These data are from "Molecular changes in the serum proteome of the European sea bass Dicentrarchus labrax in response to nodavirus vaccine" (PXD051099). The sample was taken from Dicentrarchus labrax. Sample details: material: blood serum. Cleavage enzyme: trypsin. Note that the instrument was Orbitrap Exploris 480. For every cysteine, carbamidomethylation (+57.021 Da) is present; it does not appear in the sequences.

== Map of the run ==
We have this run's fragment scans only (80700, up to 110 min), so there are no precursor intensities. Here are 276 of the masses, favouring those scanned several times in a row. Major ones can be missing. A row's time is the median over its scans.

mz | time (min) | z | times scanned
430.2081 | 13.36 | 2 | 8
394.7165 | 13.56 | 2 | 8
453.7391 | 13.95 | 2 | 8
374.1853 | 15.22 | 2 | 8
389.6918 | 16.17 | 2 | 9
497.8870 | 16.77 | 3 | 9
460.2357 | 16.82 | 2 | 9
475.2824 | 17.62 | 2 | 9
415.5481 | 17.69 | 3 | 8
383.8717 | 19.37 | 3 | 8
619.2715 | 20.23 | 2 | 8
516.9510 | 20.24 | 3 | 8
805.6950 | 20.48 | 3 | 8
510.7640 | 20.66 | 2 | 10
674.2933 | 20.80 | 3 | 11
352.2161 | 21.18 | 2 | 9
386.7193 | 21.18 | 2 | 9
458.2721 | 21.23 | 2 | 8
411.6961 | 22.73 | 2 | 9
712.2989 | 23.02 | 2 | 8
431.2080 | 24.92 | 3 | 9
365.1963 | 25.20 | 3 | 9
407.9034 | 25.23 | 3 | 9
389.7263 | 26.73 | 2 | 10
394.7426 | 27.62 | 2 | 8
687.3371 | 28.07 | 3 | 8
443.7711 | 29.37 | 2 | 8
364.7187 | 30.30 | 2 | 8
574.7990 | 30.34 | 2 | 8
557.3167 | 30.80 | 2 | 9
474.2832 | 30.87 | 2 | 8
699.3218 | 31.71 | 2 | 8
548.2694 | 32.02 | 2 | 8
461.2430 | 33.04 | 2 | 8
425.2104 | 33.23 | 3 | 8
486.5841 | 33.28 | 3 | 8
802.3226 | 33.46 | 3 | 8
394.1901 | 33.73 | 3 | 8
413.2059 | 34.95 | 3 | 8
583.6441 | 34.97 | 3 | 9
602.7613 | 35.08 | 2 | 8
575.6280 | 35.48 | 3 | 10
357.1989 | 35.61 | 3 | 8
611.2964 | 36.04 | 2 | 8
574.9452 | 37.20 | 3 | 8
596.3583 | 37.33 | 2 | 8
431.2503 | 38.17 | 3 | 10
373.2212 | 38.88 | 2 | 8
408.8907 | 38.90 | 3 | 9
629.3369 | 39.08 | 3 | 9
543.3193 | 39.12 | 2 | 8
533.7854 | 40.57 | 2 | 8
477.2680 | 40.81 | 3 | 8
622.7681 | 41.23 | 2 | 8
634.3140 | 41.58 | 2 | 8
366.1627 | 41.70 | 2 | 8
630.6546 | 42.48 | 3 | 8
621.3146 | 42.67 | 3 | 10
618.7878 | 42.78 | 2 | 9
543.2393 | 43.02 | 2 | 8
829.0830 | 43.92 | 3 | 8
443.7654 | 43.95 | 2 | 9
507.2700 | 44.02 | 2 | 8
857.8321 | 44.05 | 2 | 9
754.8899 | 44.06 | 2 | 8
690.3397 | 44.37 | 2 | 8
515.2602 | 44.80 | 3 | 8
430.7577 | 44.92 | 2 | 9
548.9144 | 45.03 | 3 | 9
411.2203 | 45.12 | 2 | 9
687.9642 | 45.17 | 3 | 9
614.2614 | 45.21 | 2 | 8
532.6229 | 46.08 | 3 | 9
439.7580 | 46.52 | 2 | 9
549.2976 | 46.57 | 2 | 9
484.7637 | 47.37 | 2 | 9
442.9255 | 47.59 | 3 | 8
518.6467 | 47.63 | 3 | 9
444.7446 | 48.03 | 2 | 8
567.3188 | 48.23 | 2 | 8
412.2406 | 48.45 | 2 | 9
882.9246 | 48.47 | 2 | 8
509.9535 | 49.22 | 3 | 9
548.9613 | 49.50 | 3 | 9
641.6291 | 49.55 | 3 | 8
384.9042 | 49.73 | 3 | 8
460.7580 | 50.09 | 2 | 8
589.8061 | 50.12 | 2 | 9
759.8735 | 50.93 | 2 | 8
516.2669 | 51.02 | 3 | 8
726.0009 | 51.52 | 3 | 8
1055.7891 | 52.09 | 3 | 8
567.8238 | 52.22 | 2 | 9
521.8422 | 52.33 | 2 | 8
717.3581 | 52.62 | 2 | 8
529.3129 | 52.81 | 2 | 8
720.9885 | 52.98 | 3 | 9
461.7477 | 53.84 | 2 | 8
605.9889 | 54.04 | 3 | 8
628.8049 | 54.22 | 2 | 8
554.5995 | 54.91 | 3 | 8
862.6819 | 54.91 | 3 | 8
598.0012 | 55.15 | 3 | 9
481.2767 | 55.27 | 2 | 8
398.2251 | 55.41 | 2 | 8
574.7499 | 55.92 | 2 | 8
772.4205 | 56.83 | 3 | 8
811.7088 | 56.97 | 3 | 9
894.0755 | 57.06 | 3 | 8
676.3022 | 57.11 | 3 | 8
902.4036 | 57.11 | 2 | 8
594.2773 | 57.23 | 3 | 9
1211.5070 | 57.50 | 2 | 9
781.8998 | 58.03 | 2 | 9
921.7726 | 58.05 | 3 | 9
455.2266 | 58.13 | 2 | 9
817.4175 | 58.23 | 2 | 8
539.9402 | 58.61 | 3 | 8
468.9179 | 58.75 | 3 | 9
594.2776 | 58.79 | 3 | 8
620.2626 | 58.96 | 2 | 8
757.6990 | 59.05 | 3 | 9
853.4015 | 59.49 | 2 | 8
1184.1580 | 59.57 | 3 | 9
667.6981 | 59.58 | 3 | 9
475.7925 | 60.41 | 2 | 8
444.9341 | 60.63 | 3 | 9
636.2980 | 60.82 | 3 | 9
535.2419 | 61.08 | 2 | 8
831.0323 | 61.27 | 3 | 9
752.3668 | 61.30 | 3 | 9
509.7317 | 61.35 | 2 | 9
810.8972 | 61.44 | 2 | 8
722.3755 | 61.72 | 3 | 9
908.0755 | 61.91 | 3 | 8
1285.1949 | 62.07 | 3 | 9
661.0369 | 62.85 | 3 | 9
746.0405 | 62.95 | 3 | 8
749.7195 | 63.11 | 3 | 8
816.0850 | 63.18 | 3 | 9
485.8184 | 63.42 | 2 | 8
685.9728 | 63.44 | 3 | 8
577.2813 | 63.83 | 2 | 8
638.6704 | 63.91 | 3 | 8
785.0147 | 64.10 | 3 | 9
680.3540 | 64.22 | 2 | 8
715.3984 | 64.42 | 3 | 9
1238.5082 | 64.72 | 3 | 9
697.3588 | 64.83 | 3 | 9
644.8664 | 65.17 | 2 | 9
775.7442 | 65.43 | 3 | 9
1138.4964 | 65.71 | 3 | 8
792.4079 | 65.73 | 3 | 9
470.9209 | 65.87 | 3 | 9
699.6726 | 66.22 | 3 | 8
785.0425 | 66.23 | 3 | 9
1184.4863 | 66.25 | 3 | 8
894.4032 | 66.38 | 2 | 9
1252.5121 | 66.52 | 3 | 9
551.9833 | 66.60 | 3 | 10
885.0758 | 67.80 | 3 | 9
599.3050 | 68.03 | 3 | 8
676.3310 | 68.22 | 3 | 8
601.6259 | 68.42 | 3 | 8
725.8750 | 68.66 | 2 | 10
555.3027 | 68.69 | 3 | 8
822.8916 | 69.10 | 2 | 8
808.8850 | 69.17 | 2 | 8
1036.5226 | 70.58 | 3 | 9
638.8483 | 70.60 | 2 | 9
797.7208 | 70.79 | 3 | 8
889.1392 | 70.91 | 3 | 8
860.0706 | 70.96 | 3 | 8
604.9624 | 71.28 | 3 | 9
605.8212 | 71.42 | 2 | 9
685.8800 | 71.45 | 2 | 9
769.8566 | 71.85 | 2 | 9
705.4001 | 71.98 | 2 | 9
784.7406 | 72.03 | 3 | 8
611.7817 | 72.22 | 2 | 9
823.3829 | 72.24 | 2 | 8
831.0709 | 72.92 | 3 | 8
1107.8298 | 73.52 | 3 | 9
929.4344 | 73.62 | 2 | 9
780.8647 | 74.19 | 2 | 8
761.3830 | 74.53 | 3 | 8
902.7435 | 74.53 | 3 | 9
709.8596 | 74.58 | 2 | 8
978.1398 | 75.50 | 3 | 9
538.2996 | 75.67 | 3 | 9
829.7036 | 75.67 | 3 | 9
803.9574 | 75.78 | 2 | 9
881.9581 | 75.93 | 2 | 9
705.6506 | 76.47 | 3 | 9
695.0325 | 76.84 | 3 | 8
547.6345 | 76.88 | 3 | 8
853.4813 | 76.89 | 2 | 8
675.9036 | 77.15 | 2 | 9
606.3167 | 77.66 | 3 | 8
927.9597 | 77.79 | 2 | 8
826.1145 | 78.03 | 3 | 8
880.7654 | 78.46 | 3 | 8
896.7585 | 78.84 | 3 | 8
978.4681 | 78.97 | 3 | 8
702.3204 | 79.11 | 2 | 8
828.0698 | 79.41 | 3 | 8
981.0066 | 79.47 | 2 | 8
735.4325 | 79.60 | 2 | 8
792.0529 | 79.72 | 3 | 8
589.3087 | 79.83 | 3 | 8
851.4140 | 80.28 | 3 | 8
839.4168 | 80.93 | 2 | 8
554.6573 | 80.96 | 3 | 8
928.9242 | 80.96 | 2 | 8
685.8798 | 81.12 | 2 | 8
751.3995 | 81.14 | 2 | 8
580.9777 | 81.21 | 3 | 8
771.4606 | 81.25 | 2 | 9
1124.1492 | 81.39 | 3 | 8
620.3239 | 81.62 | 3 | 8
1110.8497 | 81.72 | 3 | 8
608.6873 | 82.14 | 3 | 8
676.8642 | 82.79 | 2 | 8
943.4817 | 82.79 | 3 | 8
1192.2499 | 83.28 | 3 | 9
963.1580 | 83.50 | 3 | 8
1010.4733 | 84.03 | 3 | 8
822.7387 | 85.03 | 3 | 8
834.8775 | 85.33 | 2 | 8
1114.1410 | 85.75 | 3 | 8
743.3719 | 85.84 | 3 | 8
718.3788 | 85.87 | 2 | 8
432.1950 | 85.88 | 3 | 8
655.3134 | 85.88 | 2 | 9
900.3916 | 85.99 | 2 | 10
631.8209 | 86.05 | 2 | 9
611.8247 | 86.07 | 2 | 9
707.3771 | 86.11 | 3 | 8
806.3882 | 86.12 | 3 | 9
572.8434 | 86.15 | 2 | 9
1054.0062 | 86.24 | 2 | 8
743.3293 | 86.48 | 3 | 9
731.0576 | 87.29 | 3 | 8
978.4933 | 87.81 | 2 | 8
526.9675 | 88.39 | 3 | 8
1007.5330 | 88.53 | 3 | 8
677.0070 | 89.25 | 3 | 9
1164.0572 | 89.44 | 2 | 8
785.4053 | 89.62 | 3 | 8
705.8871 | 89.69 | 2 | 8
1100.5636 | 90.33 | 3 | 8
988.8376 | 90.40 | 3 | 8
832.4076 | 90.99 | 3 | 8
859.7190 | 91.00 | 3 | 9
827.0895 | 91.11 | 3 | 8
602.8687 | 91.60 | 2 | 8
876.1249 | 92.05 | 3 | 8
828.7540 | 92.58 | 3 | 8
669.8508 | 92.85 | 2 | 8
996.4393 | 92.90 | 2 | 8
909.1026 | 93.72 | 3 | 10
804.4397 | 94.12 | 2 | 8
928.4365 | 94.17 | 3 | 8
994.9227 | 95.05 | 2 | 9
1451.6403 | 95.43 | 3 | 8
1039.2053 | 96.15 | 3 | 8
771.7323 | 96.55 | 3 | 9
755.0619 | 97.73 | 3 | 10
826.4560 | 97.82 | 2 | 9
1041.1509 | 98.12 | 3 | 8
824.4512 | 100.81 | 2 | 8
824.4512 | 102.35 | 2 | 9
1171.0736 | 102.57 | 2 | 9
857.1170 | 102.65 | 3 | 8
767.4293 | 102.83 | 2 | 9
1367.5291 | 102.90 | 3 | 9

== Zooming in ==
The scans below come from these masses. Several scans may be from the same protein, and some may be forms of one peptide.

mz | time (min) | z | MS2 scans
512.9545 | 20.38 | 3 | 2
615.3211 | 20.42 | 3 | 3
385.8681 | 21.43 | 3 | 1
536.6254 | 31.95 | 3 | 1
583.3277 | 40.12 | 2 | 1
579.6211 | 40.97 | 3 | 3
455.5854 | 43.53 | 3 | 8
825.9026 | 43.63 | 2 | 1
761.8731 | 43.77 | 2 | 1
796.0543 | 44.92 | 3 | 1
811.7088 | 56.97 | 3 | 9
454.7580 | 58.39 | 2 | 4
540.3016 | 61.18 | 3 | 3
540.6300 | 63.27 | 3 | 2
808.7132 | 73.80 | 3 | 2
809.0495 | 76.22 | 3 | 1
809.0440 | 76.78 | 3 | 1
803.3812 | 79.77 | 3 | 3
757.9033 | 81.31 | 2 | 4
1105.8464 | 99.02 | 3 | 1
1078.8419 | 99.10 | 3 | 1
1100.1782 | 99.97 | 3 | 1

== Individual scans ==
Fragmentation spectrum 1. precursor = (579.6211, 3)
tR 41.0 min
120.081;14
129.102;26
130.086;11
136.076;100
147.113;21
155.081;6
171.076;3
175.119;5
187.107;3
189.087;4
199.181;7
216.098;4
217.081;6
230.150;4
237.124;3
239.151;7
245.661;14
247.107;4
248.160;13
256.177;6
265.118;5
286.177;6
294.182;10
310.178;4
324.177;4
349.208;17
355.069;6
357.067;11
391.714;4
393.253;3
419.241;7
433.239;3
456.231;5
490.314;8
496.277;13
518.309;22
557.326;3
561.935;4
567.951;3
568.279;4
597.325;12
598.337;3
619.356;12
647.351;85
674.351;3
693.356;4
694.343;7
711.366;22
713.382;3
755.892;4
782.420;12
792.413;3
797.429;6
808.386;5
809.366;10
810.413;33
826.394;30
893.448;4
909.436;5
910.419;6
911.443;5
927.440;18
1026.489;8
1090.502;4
Identified fragments:
120.081,b2-NH3²⁺
129.102,y1-H2O
130.086,y1-NH3
136.076,imm. Y
147.113,y1
189.087,TD-CO internal
216.098,NT internal
217.081,TD internal
230.150,y2-H2O
237.124,YT-CO internal
239.151,b2-NH3
247.107,YT-H2O internal
248.160,y2
256.177,b2
265.118,YT internal
324.177,b5²⁺
349.208,y3
419.241,b3
456.231,b7²⁺
490.314,a4
496.277,y4
518.309,b4
597.325,y5
619.356,a5
647.351,b5
693.356,y6-H2O
694.343,y6-NH3
711.366,y6
782.420,a6
808.386,y7-H2O
809.366,y7-NH3
810.413,b6
826.394,y7
893.448,b7-H2O
909.436,y8-H2O
910.419,y8-NH3
927.440,y8
1026.489,b8
1090.502,y9
Peptide candidates:
1. VRYVEYTDNTFTTK (confidence 0.99)
From: Hephaestin (cp, A0A8C4EKL5)

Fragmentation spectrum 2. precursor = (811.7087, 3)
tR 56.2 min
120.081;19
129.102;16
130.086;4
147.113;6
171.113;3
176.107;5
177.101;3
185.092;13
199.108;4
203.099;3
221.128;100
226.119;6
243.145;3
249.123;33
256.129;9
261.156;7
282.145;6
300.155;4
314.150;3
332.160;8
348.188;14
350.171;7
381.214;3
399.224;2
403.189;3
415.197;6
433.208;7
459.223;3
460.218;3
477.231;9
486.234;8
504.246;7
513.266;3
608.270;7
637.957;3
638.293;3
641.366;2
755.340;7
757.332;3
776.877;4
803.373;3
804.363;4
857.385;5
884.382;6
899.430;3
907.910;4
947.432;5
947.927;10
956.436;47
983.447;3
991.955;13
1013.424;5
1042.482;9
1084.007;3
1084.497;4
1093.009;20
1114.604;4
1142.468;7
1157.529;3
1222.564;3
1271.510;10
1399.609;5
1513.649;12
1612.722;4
Identified fragments:
120.081,imm. F
129.102,y1-H2O
130.086,y1-NH3
147.113,y1
171.113,PT-CO internal
199.108,PT internal
221.128,a2
243.145,y2-H2O
249.123,b2
261.156,y2
282.145,PTT-H2O internal
300.155,PTT internal
332.160,b3-H2O
348.188,y3
350.171,b3
399.224,PTTV internal
433.208,b4-H2O
459.223,y4-H2O
477.231,y4
504.246,b5-H2O
513.266,PTTVN internal
608.270,y5
641.366,PTTVNK internal
755.340,y6
757.332,y12²⁺
857.385,y14²⁺
884.382,y7
907.910,y15²⁺
947.432,y16-H2O²⁺
947.927,y16-NH3²⁺
956.436,y16²⁺
983.447,y17-NH3²⁺
991.955,y17²⁺
1013.424,y8
1042.482,y18²⁺
1084.007,y19-H2O²⁺
1084.497,y19-NH3²⁺
1093.009,y19²⁺
1142.468,y9
1157.529,y20-H2O²⁺
1271.510,y10
1399.609,y11
1513.649,y12
1612.722,y13
Peptide candidates:
1. TFTTAPTTVNKEEEEFMESNK (confidence 0.99)
From: Hephaestin (cp, A0A8C4EKL5)

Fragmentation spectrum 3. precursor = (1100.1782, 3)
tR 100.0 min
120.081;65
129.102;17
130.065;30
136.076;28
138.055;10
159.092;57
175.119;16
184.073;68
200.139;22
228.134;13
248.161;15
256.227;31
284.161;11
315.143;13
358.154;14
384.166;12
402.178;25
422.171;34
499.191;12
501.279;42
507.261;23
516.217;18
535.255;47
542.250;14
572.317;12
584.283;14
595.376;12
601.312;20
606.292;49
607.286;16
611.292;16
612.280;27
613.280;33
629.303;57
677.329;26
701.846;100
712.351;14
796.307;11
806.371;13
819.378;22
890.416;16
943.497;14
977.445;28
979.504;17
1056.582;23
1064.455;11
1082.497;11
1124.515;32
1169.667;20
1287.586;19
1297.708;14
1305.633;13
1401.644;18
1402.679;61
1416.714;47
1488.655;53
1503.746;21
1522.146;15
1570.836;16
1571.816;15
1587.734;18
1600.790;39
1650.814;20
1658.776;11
Identified fragments:
120.081,imm. F
129.102,y1-H2O
136.076,imm. Y
159.092,imm. W
248.161,y2
422.171,b3
507.261,a4
535.255,b4
606.292,b5
677.329,b6
701.846,y13²⁺
806.371,b7
979.504,y9
1064.455,b9
1305.633,y12
1402.679,y13
1600.790,y15
Peptide candidates:
1. (-17.03)-QYFIAAEEEVWDYAPTPPNDGEADLFVTK (confidence 0.90)
From: Hephaestin (cp, A0A8C4EKL5)

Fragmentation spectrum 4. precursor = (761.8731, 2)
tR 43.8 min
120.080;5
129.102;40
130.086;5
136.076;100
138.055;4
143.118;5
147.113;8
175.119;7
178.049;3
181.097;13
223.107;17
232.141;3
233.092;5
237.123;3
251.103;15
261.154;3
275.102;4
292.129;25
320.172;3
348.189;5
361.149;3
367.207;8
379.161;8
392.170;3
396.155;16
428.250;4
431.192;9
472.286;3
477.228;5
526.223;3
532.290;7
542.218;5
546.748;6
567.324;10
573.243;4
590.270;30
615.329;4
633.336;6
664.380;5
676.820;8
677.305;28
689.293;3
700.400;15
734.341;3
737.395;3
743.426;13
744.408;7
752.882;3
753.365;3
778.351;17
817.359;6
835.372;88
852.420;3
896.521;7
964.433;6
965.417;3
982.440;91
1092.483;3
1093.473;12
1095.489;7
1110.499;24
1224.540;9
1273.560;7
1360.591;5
Identified fragments:
120.080,imm. F
129.102,y1-H2O
130.086,y1-NH3
143.118,a2
147.113,y1
261.154,y2
348.189,y3
428.250,b4
477.228,y4
676.820,y11²⁺
737.395,y6
752.882,prec-H2O²⁺
753.365,prec-NH3²⁺
835.372,y7-NH3
852.420,y7
964.433,y8-NH3
1095.489,y9
1224.540,y10
Peptide candidates:
1. GLKENEDFIESNK (confidence 0.99)
From: Hephaestin (cp, A0A8C4EKL5)

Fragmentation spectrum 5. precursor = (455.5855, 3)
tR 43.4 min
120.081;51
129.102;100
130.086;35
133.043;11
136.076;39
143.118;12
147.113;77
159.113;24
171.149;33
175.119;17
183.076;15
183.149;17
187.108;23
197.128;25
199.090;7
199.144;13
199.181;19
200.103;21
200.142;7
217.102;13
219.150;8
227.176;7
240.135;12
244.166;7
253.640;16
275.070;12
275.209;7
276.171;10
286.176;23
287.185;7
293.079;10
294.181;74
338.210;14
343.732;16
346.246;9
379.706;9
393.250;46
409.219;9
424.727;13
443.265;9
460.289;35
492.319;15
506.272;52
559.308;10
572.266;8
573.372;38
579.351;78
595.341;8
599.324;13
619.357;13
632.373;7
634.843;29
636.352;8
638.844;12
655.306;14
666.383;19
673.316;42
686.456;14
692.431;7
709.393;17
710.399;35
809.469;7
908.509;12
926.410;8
Identified fragments:
120.081,imm. F
129.102,y1-H2O
130.086,y1-NH3
147.113,y1
183.076,b2-NH3
197.128,y3²⁺
200.103,b2
276.171,y2-H2O
286.176,SVV internal
294.181,y2
338.210,y6-NH3²⁺
393.250,y3
492.319,y4
572.266,b5
579.351,y5
638.844,y11-NH3²⁺
655.306,b6-H2O
673.316,b6
692.431,y6
908.509,y8
Peptide candidates:
1. AQEKDTISVVFK (confidence 0.99)
From: Hephaestin (cp, A0A8C4EKL5)

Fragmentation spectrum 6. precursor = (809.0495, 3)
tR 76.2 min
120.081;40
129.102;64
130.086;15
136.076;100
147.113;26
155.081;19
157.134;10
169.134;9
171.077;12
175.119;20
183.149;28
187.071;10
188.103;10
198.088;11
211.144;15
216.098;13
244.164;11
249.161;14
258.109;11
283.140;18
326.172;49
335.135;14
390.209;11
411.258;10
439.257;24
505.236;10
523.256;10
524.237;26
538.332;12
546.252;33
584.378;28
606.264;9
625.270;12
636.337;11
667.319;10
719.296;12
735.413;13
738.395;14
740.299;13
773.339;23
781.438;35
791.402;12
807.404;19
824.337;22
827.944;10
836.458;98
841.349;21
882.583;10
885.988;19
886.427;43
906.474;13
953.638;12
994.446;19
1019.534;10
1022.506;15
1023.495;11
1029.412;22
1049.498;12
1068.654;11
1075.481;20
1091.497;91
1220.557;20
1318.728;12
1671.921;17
Identified fragments:
120.081,imm. F
129.102,y1-H2O
130.086,y1-NH3
136.076,imm. Y
147.113,y1
335.135,YGN internal
546.252,y10²⁺
606.264,y5
667.319,b12²⁺
773.339,b7
824.337,y7
886.427,b8
994.446,y9
1049.498,b9
1091.497,y10
1220.557,b11
Peptide candidates:
1. M(+15.99)HGINGFLYGNLPGLSMCQGNK picked at isotope +1 (confidence 0.75)
2. MH(+15.99)GINGFLYGNLPGLSMCQGNK picked at isotope +1 (confidence 0.15)
Positional isomers that this scan does not fully resolve.
From: Hephaestin (cp, A0A8C4EKL5)

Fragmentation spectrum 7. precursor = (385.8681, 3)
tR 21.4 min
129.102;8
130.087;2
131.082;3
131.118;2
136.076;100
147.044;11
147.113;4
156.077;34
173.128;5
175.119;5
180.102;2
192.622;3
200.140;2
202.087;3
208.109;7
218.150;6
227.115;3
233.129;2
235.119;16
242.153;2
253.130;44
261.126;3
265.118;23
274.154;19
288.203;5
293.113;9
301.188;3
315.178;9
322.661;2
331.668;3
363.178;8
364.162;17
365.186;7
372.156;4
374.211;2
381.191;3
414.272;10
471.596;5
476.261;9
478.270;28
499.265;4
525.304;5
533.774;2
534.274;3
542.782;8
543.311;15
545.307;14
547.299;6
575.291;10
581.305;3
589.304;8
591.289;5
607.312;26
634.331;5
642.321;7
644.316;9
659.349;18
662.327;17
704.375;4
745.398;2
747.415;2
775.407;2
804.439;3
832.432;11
Identified fragments:
131.082,a2
136.076,imm. Y
156.077,y1
233.129,PY-CO internal
235.119,y2-H2O
253.130,y2
261.126,PY internal
315.178,b3
322.661,b6-H2O²⁺
331.668,b6²⁺
363.178,y3-H2O
364.162,y3-NH3
381.191,y3
476.261,y4-H2O
499.265,y8²⁺
533.774,y9-H2O²⁺
542.782,y9²⁺
547.299,a5
575.291,b5
581.305,y5
634.331,a6
644.316,b6-H2O
662.327,b6
747.415,a7
775.407,b7
Peptide candidates:
1. ASRPYSIQPH (confidence 0.99)
From: Hephaestin (cp, A0A8C4EKL5)

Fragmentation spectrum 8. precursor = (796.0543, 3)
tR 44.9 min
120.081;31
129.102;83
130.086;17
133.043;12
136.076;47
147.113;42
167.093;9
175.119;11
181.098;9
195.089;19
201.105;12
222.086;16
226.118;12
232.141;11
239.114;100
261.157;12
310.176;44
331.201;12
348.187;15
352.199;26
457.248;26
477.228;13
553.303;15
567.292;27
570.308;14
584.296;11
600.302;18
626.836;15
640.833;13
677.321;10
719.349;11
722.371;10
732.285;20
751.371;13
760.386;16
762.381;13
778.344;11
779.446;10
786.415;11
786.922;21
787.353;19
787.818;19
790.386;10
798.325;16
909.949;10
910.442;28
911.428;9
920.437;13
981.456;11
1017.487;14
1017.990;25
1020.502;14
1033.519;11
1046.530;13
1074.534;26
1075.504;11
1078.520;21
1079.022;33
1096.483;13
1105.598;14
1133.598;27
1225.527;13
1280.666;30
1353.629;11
Against scan 4, the neutral mass is about 863.41 Da heavier. The peaks in common include that scan's y1, y2, y3 and y4.
Identified fragments:
120.081,imm. F
129.102,y1-H2O
130.086,y1-NH3
147.113,y1
239.114,b2
261.157,y2
348.187,y3
352.199,b3
477.228,y4
567.292,b5
677.321,y11²⁺
762.381,y20³⁺
790.386,prec-NH3³⁺
910.442,y16²⁺
981.456,y8
1017.990,y18²⁺
1074.534,y19²⁺
1096.483,y9
1225.527,y10
1353.629,y11
Peptide candidates:
1. THITNPAQGLKEN(+0.98)EDFIESNK (confidence 0.99)
From: Hephaestin (cp, A0A8C4EKL5)

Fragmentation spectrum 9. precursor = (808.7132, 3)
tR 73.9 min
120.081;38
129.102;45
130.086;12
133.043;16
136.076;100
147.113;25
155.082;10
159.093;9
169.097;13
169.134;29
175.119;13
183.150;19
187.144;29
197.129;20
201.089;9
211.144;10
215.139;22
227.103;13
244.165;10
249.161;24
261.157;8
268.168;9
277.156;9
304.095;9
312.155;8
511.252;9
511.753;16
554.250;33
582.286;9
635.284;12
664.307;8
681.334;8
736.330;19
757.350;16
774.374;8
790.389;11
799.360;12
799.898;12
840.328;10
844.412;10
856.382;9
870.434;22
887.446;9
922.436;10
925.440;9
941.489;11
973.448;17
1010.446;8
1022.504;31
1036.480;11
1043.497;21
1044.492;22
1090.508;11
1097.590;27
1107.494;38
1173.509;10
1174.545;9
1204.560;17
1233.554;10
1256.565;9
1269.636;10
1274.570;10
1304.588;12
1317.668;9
Identified fragments:
120.081,imm. F
129.102,y1-H2O
130.086,y1-NH3
133.043,imm. C(cam)
136.076,imm. Y
147.113,y1
261.157,y2
268.168,LPG internal
554.250,y10²⁺
757.350,b7
840.328,y7
870.434,b8
1010.446,y9
1043.497,y10-CH4SO
1044.492,y10-CH4SO 13C
1090.508,b10
1107.494,y10
1204.560,b11
Peptide candidates:
1. MHGINGFLYGNLPGLSM(+15.99)CQGNK (confidence 0.90)
From: Hephaestin (cp, A0A8C4EKL5)
Probable second peptide in the scan: RFVYDYEAETLNSVTGAMDNK (3+, m/z 808.38): y6 635.284, b5 681.334, y7 736.330, y9 922.436, b7 973.448, y10 1036.480, b10 1274.570

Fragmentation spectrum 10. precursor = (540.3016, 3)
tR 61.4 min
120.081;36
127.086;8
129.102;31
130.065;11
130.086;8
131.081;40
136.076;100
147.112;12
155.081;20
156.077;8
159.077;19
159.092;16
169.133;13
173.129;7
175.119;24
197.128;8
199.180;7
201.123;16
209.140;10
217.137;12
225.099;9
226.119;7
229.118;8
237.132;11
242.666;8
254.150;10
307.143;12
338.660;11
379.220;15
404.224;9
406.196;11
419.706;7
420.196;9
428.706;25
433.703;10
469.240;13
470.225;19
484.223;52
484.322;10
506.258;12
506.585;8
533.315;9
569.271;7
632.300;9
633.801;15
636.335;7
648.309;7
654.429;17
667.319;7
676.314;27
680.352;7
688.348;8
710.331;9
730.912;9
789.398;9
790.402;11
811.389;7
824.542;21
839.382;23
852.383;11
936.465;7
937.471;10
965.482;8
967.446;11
Identified fragments:
131.081,a2
159.077,b2
175.119,y1
242.666,y4²⁺
484.322,y4
654.429,y6
730.912,y13²⁺
824.542,y8
852.383,b8
Peptide candidates:
1. SAEEQHLGILGPVLR (confidence 0.90)
From: Hephaestin (cp, A0A8C4EKL5)
Probable second peptide in the scan: VPGVYYFTFHSAAR (3+, m/z 538.94): b2 197.128, b3 254.150, y4 404.224, y6 688.348, y7 789.398, y8 936.465

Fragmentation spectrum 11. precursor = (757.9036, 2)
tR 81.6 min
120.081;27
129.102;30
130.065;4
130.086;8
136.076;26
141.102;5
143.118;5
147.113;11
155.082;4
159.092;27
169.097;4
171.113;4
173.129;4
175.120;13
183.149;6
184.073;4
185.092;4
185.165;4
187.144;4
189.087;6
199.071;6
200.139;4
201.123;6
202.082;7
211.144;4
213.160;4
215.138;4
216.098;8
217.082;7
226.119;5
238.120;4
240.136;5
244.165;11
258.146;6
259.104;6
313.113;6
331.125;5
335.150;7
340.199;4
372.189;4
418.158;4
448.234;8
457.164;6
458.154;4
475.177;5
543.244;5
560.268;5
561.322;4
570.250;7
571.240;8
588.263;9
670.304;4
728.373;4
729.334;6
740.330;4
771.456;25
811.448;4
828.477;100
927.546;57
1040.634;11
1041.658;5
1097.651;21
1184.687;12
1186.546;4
Identified fragments:
143.118,GL-CO internal
155.082,GP internal
171.113,GL internal
175.120,y1
183.149,PL-CO internal
184.073,NS-H2O internal
185.165,LV-CO internal
189.087,a2
199.071,b2-H2O
202.082,NS internal
211.144,PL internal
213.160,LV internal
216.098,TN internal
217.082,b2
240.136,SGL-H2O internal
258.146,SGL internal
259.104,NSG internal
313.113,b3-H2O
331.125,b3
335.150,y2
372.189,NSGL internal
418.158,b4
448.234,y3
457.164,b5-H2O
458.154,b5-NH3
475.177,b5
560.268,a6
561.322,y4
570.250,b6-H2O
571.240,b6-NH3
588.263,b6
670.304,b7-NH3
771.456,y6
811.448,y7-NH3
828.477,y7
927.546,y8
1040.634,y9
1097.651,y10
1184.687,y11
Peptide candidates:
1. DTNSGLVGPLLICR (confidence 0.99)
From: Hephaestin (cp, A0A8C4EKL5)

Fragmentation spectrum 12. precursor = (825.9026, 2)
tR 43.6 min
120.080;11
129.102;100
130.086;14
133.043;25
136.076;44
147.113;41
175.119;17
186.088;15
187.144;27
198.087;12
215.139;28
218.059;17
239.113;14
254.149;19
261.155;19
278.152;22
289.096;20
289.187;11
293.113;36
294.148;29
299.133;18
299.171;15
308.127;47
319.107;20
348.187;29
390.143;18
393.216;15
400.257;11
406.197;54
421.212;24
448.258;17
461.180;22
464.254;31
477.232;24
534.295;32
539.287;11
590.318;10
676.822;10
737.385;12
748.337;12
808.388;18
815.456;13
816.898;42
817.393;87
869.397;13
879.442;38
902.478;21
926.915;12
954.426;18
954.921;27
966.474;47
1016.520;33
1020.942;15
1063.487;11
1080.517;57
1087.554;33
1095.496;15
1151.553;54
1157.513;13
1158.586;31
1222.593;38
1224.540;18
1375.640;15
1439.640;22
Relative to scan 4, the neutral mass is about 128.06 Da heavier. Recurring here: scan 4's y1, y2, y3, y4, y6, y9, y10 and y11²⁺.
Identified fragments:
120.080,imm. F
129.102,y1-H2O
130.086,y1-NH3
147.113,y1
186.088,b2
261.155,y2
299.171,b3
348.187,y3
477.232,y4
539.287,b5-NH3
590.318,y5
676.822,y11²⁺
737.385,y6
816.898,prec-H2O²⁺
817.393,prec-NH3²⁺
1095.496,y9
1224.540,y10
Peptide candidates:
1. QGLKENEDFIESNK (confidence 0.99)
From: Hephaestin (cp, A0A8C4EKL5)

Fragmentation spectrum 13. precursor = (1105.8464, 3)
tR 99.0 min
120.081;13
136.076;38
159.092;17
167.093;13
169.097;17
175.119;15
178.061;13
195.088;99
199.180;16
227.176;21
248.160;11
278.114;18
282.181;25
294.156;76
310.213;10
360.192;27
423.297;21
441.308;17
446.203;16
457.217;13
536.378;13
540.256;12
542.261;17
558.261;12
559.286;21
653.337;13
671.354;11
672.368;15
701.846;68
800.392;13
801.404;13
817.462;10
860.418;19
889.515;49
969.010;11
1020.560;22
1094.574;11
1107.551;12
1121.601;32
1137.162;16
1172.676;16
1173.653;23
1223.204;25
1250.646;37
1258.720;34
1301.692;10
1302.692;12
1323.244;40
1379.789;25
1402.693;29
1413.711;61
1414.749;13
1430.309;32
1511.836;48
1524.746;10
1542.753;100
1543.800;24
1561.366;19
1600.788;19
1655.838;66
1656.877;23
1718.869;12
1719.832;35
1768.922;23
Against scan 3, this peptide measures about 17.00 Da heavier. Recurring here: scan 3's y2, y13, y13²⁺ and y15.
Identified fragments:
120.081,imm. F
136.076,imm. Y
159.092,imm. W
248.160,y2
701.846,y13²⁺
1402.693,y13
1600.788,y15
Peptide candidates:
1. QYFIAAEEEVWDYAPTPPNDGEADLFVTK (confidence 0.60)
2. none of these (confidence 0.40)
From: Hephaestin (cp, A0A8C4EKL5), if the peptide is right

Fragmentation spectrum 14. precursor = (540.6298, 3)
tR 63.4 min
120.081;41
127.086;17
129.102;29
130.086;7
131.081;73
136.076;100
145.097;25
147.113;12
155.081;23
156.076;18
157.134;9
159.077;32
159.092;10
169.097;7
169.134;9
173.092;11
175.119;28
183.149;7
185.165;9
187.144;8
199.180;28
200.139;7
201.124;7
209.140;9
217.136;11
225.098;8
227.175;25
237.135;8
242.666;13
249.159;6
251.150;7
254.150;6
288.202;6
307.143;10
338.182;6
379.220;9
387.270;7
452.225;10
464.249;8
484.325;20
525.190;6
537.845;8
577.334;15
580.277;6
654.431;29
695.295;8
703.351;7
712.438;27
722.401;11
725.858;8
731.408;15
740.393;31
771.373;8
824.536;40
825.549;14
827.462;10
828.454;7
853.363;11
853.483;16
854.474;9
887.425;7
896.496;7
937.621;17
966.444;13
Compared with scan 10, this peptide measures about 0.98 Da heavier. Shared peaks include that scan's b2, y1, y4, y4²⁺, y6 and y8. Moved by the same mass, divided by the ion's charge: scan 10's b8 to 853.363, y13²⁺ to 731.408.
Identified fragments:
131.081,a2
159.077,b2
175.119,y1
242.666,y4²⁺
254.150,GPV internal
288.202,y2
387.270,y3
484.325,y4
525.190,EEQ(+0.98)H internal
537.845,y10²⁺
654.431,y6
722.401,y13-H2O²⁺
731.408,y13²⁺
824.536,y8
853.363,b8
937.621,y9
966.444,b9
Peptide candidates:
1. SAEEQ(+0.98)HLGILGPVLR (confidence 0.95)
From: Hephaestin (cp, A0A8C4EKL5)

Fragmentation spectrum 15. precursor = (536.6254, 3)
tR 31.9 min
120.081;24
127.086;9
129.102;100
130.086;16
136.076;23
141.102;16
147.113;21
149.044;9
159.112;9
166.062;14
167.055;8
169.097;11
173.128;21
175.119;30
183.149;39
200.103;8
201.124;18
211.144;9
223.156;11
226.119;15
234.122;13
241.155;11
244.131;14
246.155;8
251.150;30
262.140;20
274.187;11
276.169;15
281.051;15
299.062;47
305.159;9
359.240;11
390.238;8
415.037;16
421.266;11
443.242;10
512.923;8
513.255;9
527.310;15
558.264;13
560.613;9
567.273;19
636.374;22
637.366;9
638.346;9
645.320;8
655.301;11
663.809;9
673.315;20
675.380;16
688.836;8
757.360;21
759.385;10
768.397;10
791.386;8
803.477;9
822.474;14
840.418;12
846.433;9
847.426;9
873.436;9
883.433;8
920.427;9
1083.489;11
Compared with scan 5, this peptide measures about 243.12 Da heavier. The peaks in common include scan 5's b2, b6 and y1. Shifted by that mass: scan 5's y3 to 636.374 (y5 here), y5 to 822.474 (y7 here).
Identified fragments:
120.081,imm. F
129.102,y1-H2O
130.086,y1-NH3
147.113,y1
200.103,b2
244.131,y2-H2O
262.140,y2
390.238,y3
636.374,y5
645.320,a6
655.301,b6-H2O
673.315,b6
768.397,b7-H2O
822.474,y7
873.436,b8
Peptide candidates:
1. AQEKDTISVVFKN(+0.98)K (confidence 0.99)
From: Hephaestin (cp, A0A8C4EKL5)

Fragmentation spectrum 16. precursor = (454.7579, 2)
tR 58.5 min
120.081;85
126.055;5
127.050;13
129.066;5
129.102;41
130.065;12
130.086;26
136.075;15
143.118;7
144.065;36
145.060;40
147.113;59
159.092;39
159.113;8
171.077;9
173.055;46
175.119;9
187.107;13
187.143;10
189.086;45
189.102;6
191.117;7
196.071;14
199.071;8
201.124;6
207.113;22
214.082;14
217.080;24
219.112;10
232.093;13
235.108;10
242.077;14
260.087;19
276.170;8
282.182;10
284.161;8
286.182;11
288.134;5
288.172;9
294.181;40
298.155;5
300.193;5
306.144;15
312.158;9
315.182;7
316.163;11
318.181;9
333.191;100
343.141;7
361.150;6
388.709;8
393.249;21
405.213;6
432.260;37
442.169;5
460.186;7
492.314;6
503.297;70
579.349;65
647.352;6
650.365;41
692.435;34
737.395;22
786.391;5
Relative to scan 5, this peptide measures about 456.23 Da lighter. Recurring here: that scan's y1, y2, y3, y4, y5 and y6. Shifted by that mass: that scan's b6 to 217.080 (b2 here).
Identified fragments:
120.081,imm. F
129.102,y1-H2O
130.086,y1-NH3
147.113,y1
189.086,a2
199.071,b2-H2O
217.080,b2
276.170,y2-H2O
282.182,ISV-H2O internal
294.181,y2
300.193,ISV internal
312.158,b3-H2O
393.249,y3
492.314,y4
579.349,y5
692.435,y6
Peptide candidates:
1. DTISVVFK (confidence 0.99)
From: Hephaestin (cp, A0A8C4EKL5)

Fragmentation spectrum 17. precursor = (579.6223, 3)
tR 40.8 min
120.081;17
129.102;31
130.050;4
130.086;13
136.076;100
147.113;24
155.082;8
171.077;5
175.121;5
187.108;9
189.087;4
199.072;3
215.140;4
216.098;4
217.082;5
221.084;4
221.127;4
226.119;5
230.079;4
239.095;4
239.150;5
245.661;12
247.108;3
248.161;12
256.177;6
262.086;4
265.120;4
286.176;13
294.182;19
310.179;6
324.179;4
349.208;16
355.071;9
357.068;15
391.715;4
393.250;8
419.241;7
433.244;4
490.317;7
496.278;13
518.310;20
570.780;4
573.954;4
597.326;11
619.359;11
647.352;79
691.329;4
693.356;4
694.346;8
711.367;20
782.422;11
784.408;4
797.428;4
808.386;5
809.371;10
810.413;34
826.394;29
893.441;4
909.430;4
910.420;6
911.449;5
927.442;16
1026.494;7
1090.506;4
Same precursor as scan 1 and at about the same time. The peaks in common include scan 1's y2, y3, y4, y5, y6, y7, y8 and y9.
Identified fragments:
120.081,b2-NH3²⁺
129.102,y1-H2O
130.086,y1-NH3
136.076,imm. Y
147.113,y1
189.087,TD-CO internal
199.072,TD-H2O internal
216.098,NT internal
217.082,TD internal
230.079,DN internal
239.150,b2-NH3
247.108,YT-H2O internal
248.161,y2
256.177,b2
265.120,YT internal
324.179,b5²⁺
349.208,y3
419.241,b3
490.317,a4
496.278,y4
518.310,b4
597.326,y5
619.359,a5
647.352,b5
693.356,y6-H2O
694.346,y6-NH3
711.367,y6
782.422,a6
808.386,y7-H2O
809.371,y7-NH3
810.413,b6
826.394,y7
909.430,y8-H2O
910.420,y8-NH3
927.442,y8
1026.494,b8
1090.506,y9
Peptide candidates:
1. VRYVEYTDNTFTTK (confidence 0.99)
From: Hephaestin (cp, A0A8C4EKL5)

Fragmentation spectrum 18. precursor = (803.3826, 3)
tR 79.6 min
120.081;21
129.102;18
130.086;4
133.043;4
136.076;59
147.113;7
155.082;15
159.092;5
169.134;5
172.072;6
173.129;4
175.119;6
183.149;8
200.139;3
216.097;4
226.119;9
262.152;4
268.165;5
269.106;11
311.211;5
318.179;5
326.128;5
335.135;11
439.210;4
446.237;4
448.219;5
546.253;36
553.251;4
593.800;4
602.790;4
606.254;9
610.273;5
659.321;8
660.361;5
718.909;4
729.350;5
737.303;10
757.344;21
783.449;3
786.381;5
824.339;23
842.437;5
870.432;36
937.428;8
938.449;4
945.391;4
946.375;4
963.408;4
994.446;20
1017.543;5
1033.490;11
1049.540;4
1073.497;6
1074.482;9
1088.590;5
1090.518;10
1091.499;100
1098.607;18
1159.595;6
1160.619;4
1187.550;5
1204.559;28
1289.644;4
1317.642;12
Against scan 9, the neutral mass is about 15.99 Da lighter. Shared peaks include scan 9's b7, b8, b10, b11 and y1. Moved by the same mass, divided by the ion's charge: that scan's y7 to 824.339, y9 to 994.446, y10 to 1091.499, y10²⁺ to 546.253.
Identified fragments:
120.081,imm. F
129.102,y1-H2O
130.086,y1-NH3
133.043,imm. C(cam)
136.076,imm. Y
147.113,y1
155.082,PG internal
172.072,NG internal
268.165,LPG internal
269.106,b2
318.179,y3
326.128,b3
335.135,YGN internal
439.210,b4
446.237,y4
448.219,LYGN internal
546.253,y10²⁺
553.251,b5
593.800,y11-H2O²⁺
602.790,b11²⁺
610.273,b6
659.321,b12²⁺
729.350,a7
737.303,y6
757.344,b7
824.339,y7
842.437,a8
870.432,b8
937.428,y8
994.446,y9
1033.490,b9
1073.497,b10-NH3
1074.482,b20²⁺
1090.518,b10
1091.499,y10
1187.550,b11-NH3
1204.559,b11
1289.644,a12
1317.642,b12
Peptide candidates:
1. MHGINGFLYGNLPGLSMCQGNK (confidence 0.99)
From: Hephaestin (cp, A0A8C4EKL5)

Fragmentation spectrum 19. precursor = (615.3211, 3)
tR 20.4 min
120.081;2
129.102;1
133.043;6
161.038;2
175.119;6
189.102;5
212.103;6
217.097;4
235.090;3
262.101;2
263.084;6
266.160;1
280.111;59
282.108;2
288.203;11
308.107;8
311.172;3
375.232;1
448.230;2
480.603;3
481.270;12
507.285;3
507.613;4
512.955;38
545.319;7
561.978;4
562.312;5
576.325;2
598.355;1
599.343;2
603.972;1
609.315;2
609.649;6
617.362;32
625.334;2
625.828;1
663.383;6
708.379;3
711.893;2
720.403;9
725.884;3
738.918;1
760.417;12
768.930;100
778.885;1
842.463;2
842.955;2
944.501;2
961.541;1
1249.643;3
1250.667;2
Identified fragments:
120.081,imm. F
133.043,a1
175.119,y1
212.103,PN internal
266.160,HK internal
280.111,a2
288.203,y2
308.107,b2
311.172,PNV internal
448.230,PNVH internal
480.603,y12³⁺
481.270,y8²⁺
512.955,y13³⁺
545.319,y9²⁺
561.978,y14³⁺
562.312,y14³⁺ 13C
576.325,PNVHK internal
609.315,prec-H2O³⁺
609.649,prec-NH3³⁺
663.383,y11²⁺
708.379,y6
711.893,y12-NH3²⁺
720.403,y12²⁺
760.417,y13-NH3²⁺
768.930,y13²⁺
778.885,b13²⁺
842.463,y14²⁺
944.501,y8-NH3
961.541,y8
Peptide candidates:
1. CFPNVHKPRPHGELR (confidence 0.99)
From: Hephaestin (cp, A0A8C4EKL5)

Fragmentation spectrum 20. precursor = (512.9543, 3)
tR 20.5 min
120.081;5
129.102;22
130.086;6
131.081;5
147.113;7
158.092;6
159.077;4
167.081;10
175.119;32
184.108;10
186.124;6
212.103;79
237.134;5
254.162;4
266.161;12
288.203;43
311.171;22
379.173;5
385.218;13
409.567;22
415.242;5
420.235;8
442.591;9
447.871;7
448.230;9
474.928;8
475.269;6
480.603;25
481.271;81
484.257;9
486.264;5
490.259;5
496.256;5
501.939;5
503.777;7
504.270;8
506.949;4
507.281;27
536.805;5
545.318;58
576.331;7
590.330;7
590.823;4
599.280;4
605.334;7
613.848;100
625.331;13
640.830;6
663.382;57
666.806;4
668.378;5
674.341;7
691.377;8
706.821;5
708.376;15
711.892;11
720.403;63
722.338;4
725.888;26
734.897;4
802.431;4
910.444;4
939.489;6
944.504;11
Compared with scan 19, this peptide measures about 307.10 Da lighter. The peaks in common include scan 19's y1, y2, y6, y8²⁺, y9²⁺, y11²⁺, y12²⁺ and y12³⁺. Shifted by that mass, divided by the ion's charge: scan 19's b13²⁺ to 625.331 (b11²⁺ here).
Identified fragments:
158.092,y1-NH3
175.119,y1
184.108,a2
212.103,b2
237.134,VH internal
254.162,PR internal
266.161,HK internal
288.203,y2
311.171,b3
409.567,y10³⁺
415.242,b7²⁺
420.235,a4
442.591,y11³⁺
448.230,b4
480.603,y12³⁺
481.271,y8²⁺
506.949,prec-H2O³⁺
507.281,prec-NH3³⁺
536.805,y9-NH3²⁺
545.318,y9²⁺
576.331,b5
605.334,y10-NH3²⁺
613.848,y10²⁺
625.331,b11²⁺
663.382,y11²⁺
674.341,PRPHGE internal
708.376,y6
711.892,y12-NH3²⁺
720.403,y12²⁺
944.504,y8-NH3
Peptide candidates:
1. PNVHKPRPHGELR (confidence 0.99)
From: Hephaestin (cp, A0A8C4EKL5)

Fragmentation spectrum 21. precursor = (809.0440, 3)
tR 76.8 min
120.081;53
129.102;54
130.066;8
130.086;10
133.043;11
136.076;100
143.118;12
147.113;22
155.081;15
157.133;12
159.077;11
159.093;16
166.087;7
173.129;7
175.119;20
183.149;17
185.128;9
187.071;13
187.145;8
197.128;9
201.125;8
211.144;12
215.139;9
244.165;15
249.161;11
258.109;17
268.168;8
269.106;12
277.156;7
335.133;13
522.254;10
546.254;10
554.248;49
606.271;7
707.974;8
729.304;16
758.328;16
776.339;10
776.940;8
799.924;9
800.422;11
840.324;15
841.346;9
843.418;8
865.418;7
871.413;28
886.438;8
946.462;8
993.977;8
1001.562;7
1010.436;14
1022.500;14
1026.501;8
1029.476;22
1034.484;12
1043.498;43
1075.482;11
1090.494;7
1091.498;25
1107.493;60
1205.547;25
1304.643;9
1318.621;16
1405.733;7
Against scan 9, this peptide measures about 0.99 Da heavier. Recurring here: scan 9's y1, y7, y9 and y10. Moved by the same mass: that scan's b7 to 758.328, b8 to 871.413, b10 to 1091.498, b11 to 1205.547.
Identified fragments:
120.081,imm. F
129.102,y1-H2O
130.086,y1-NH3
133.043,imm. C(cam)
136.076,imm. Y
147.113,y1
155.081,PG internal
173.129,LS-CO internal
183.149,LP-CO internal
201.125,LS internal
211.144,LP internal
249.161,LY-CO internal
268.168,LPG internal
269.106,b2
277.156,LY internal
335.133,YGN internal
546.254,b10²⁺
554.248,b5
606.271,y5
758.328,b7
776.339,y7-CH4SO
840.324,y7
843.418,a8
871.413,b8
1010.436,y9
1034.484,b9
1043.498,y10-CH4SO
1091.498,b10
1107.493,y10
1205.547,b11
1318.621,b12
Peptide candidates:
1. MHGIN(+0.98)GFLYGNLPGLSM(+15.99)CQGNK (confidence 0.80)
2. none of these (confidence 0.20)
From: Hephaestin (cp, A0A8C4EKL5), if the peptide is right

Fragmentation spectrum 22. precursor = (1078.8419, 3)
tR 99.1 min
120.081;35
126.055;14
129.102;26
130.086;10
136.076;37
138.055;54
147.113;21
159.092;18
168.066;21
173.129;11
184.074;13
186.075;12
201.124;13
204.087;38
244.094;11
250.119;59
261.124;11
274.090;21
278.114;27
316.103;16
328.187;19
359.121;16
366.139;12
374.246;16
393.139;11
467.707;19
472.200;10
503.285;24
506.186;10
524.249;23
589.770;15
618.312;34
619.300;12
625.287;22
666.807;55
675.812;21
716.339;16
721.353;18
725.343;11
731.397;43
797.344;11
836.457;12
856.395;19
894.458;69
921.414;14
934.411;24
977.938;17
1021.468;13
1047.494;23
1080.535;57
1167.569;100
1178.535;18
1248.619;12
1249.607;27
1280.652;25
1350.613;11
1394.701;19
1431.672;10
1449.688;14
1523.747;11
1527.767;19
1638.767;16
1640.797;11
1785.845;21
Identified fragments:
120.081,imm. F
129.102,y1-H2O
130.086,y1-NH3
136.076,imm. Y
147.113,y1
159.092,imm. W
173.129,TV-CO internal
201.124,TV internal
244.094,EN internal
250.119,a2
261.124,b4²⁺
278.114,b2
359.121,DEN internal
374.246,y3
393.139,b3
467.707,b7²⁺
503.285,y4
506.186,FDEN internal
524.249,b8²⁺
589.770,b9²⁺
618.312,y5
625.287,b10²⁺
666.807,b11-H2O²⁺
675.812,b11²⁺
716.339,b12-H2O²⁺
725.343,b12²⁺
731.397,y6
797.344,b6
856.395,b14²⁺
894.458,y7
934.411,b7
977.938,b16²⁺
1047.494,b8
1080.535,y8
1167.569,y9
1178.535,b9
1280.652,y10
1350.613,b11
1394.701,y11
1431.672,b12-H2O
1449.688,b12
1523.747,y12
1638.767,y13
1785.845,y14
Peptide candidates:
1. NYDKEFHLMATVFDENLSWYLDENIK (confidence 0.99)
From: Hephaestin (cp, A0A8C4EKL5)

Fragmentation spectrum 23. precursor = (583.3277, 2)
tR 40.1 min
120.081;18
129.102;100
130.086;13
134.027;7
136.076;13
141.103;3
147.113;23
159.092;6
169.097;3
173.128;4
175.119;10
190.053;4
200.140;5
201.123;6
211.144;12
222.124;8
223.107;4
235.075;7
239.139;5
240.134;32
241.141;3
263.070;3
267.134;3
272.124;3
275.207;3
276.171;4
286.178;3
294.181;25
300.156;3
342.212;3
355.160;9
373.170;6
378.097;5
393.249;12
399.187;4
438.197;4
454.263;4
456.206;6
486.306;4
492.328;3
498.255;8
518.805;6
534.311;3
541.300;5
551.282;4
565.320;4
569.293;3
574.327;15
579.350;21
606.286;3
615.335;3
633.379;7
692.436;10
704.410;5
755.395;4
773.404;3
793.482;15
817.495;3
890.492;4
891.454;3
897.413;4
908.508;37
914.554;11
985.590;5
Compared with scan 5, this peptide measures about 199.09 Da lighter. Recurring here: that scan's y1, y2, y3, y5, y6 and y8. Moved by the same mass: scan 5's b5 to 373.170 (b3 here).
Identified fragments:
120.081,imm. F
129.102,y1-H2O
130.086,y1-NH3
147.113,y1
173.128,IS-CO internal
201.123,IS internal
240.134,b2-H2O
276.171,y2-H2O
286.178,SVV internal
294.181,y2
355.160,b3-H2O
373.170,b3
393.249,y3
456.206,b4-H2O
518.805,y9²⁺
569.293,b5-H2O
574.327,prec-H2O²⁺
579.350,y5
692.436,y6
755.395,b7-H2O
773.404,b7
793.482,y7
890.492,y8-H2O
908.508,y8
Peptide candidates:
1. EKDTISVVFK (confidence 0.99)
From: Hephaestin (cp, A0A8C4EKL5)

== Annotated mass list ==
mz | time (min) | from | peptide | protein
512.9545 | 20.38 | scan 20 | PNVHKPRPHGELR | Hephaestin (A0A8C4EKL5)
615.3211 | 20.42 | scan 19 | CFPNVHKPRPHGELR | Hephaestin (A0A8C4EKL5)
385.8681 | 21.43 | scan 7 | ASRPYSIQPH | Hephaestin (A0A8C4EKL5)
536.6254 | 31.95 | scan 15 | AQEKDTISVVFKN(+0.98)K | Hephaestin (A0A8C4EKL5)
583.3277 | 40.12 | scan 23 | EKDTISVVFK | Hephaestin (A0A8C4EKL5)
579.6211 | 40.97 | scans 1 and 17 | VRYVEYTDNTFTTK | Hephaestin (A0A8C4EKL5)
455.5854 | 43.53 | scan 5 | AQEKDTISVVFK | Hephaestin (A0A8C4EKL5)
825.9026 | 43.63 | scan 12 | QGLKENEDFIESNK | Hephaestin (A0A8C4EKL5)
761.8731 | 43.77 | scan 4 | GLKENEDFIESNK | Hephaestin (A0A8C4EKL5)
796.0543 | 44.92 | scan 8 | THITNPAQGLKEN(+0.98)EDFIESNK | Hephaestin (A0A8C4EKL5)
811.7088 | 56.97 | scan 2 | TFTTAPTTVNKEEEEFMESNK | Hephaestin (A0A8C4EKL5)
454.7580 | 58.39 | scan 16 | DTISVVFK | Hephaestin (A0A8C4EKL5)
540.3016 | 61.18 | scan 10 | SAEEQHLGILGPVLR | Hephaestin (A0A8C4EKL5)
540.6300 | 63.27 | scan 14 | SAEEQ(+0.98)HLGILGPVLR | Hephaestin (A0A8C4EKL5)
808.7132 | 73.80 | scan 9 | MHGINGFLYGNLPGLSM(+15.99)CQGNK | Hephaestin (A0A8C4EKL5)
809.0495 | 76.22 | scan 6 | M(+15.99)HGINGFLYGNLPGLSMCQGNK picked at isotope +1 (site uncertain) | Hephaestin (A0A8C4EKL5)
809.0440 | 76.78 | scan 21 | MHGIN(+0.98)GFLYGNLPGLSM(+15.99)CQGNK (uncertain) | Hephaestin (A0A8C4EKL5), if the peptide is right
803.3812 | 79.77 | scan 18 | MHGINGFLYGNLPGLSMCQGNK | Hephaestin (A0A8C4EKL5)
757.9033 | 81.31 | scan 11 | DTNSGLVGPLLICR | Hephaestin (A0A8C4EKL5)
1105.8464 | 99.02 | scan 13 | QYFIAAEEEVWDYAPTPPNDGEADLFVTK (uncertain) | Hephaestin (A0A8C4EKL5), if the peptide is right
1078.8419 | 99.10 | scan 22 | NYDKEFHLMATVFDENLSWYLDENIK | Hephaestin (A0A8C4EKL5)
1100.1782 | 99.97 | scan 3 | (-17.03)-QYFIAAEEEVWDYAPTPPNDGEADLFVTK | Hephaestin (A0A8C4EKL5)

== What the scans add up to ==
- Scans 1, 2, 3, 4, 5, 6, 7, 8, 9, 10, 11, 12, 14, 15, 16, 17, 18, 19, 20, 22 and 23: 17 peptides of Hephaestin (cp, A0A8C4EKL5). These scans cover residues 242-284, 361-404, 416-429, 433-471, 554-567 and 578-624 of its 1073 residues. Scans 13 and 21 may belong here too.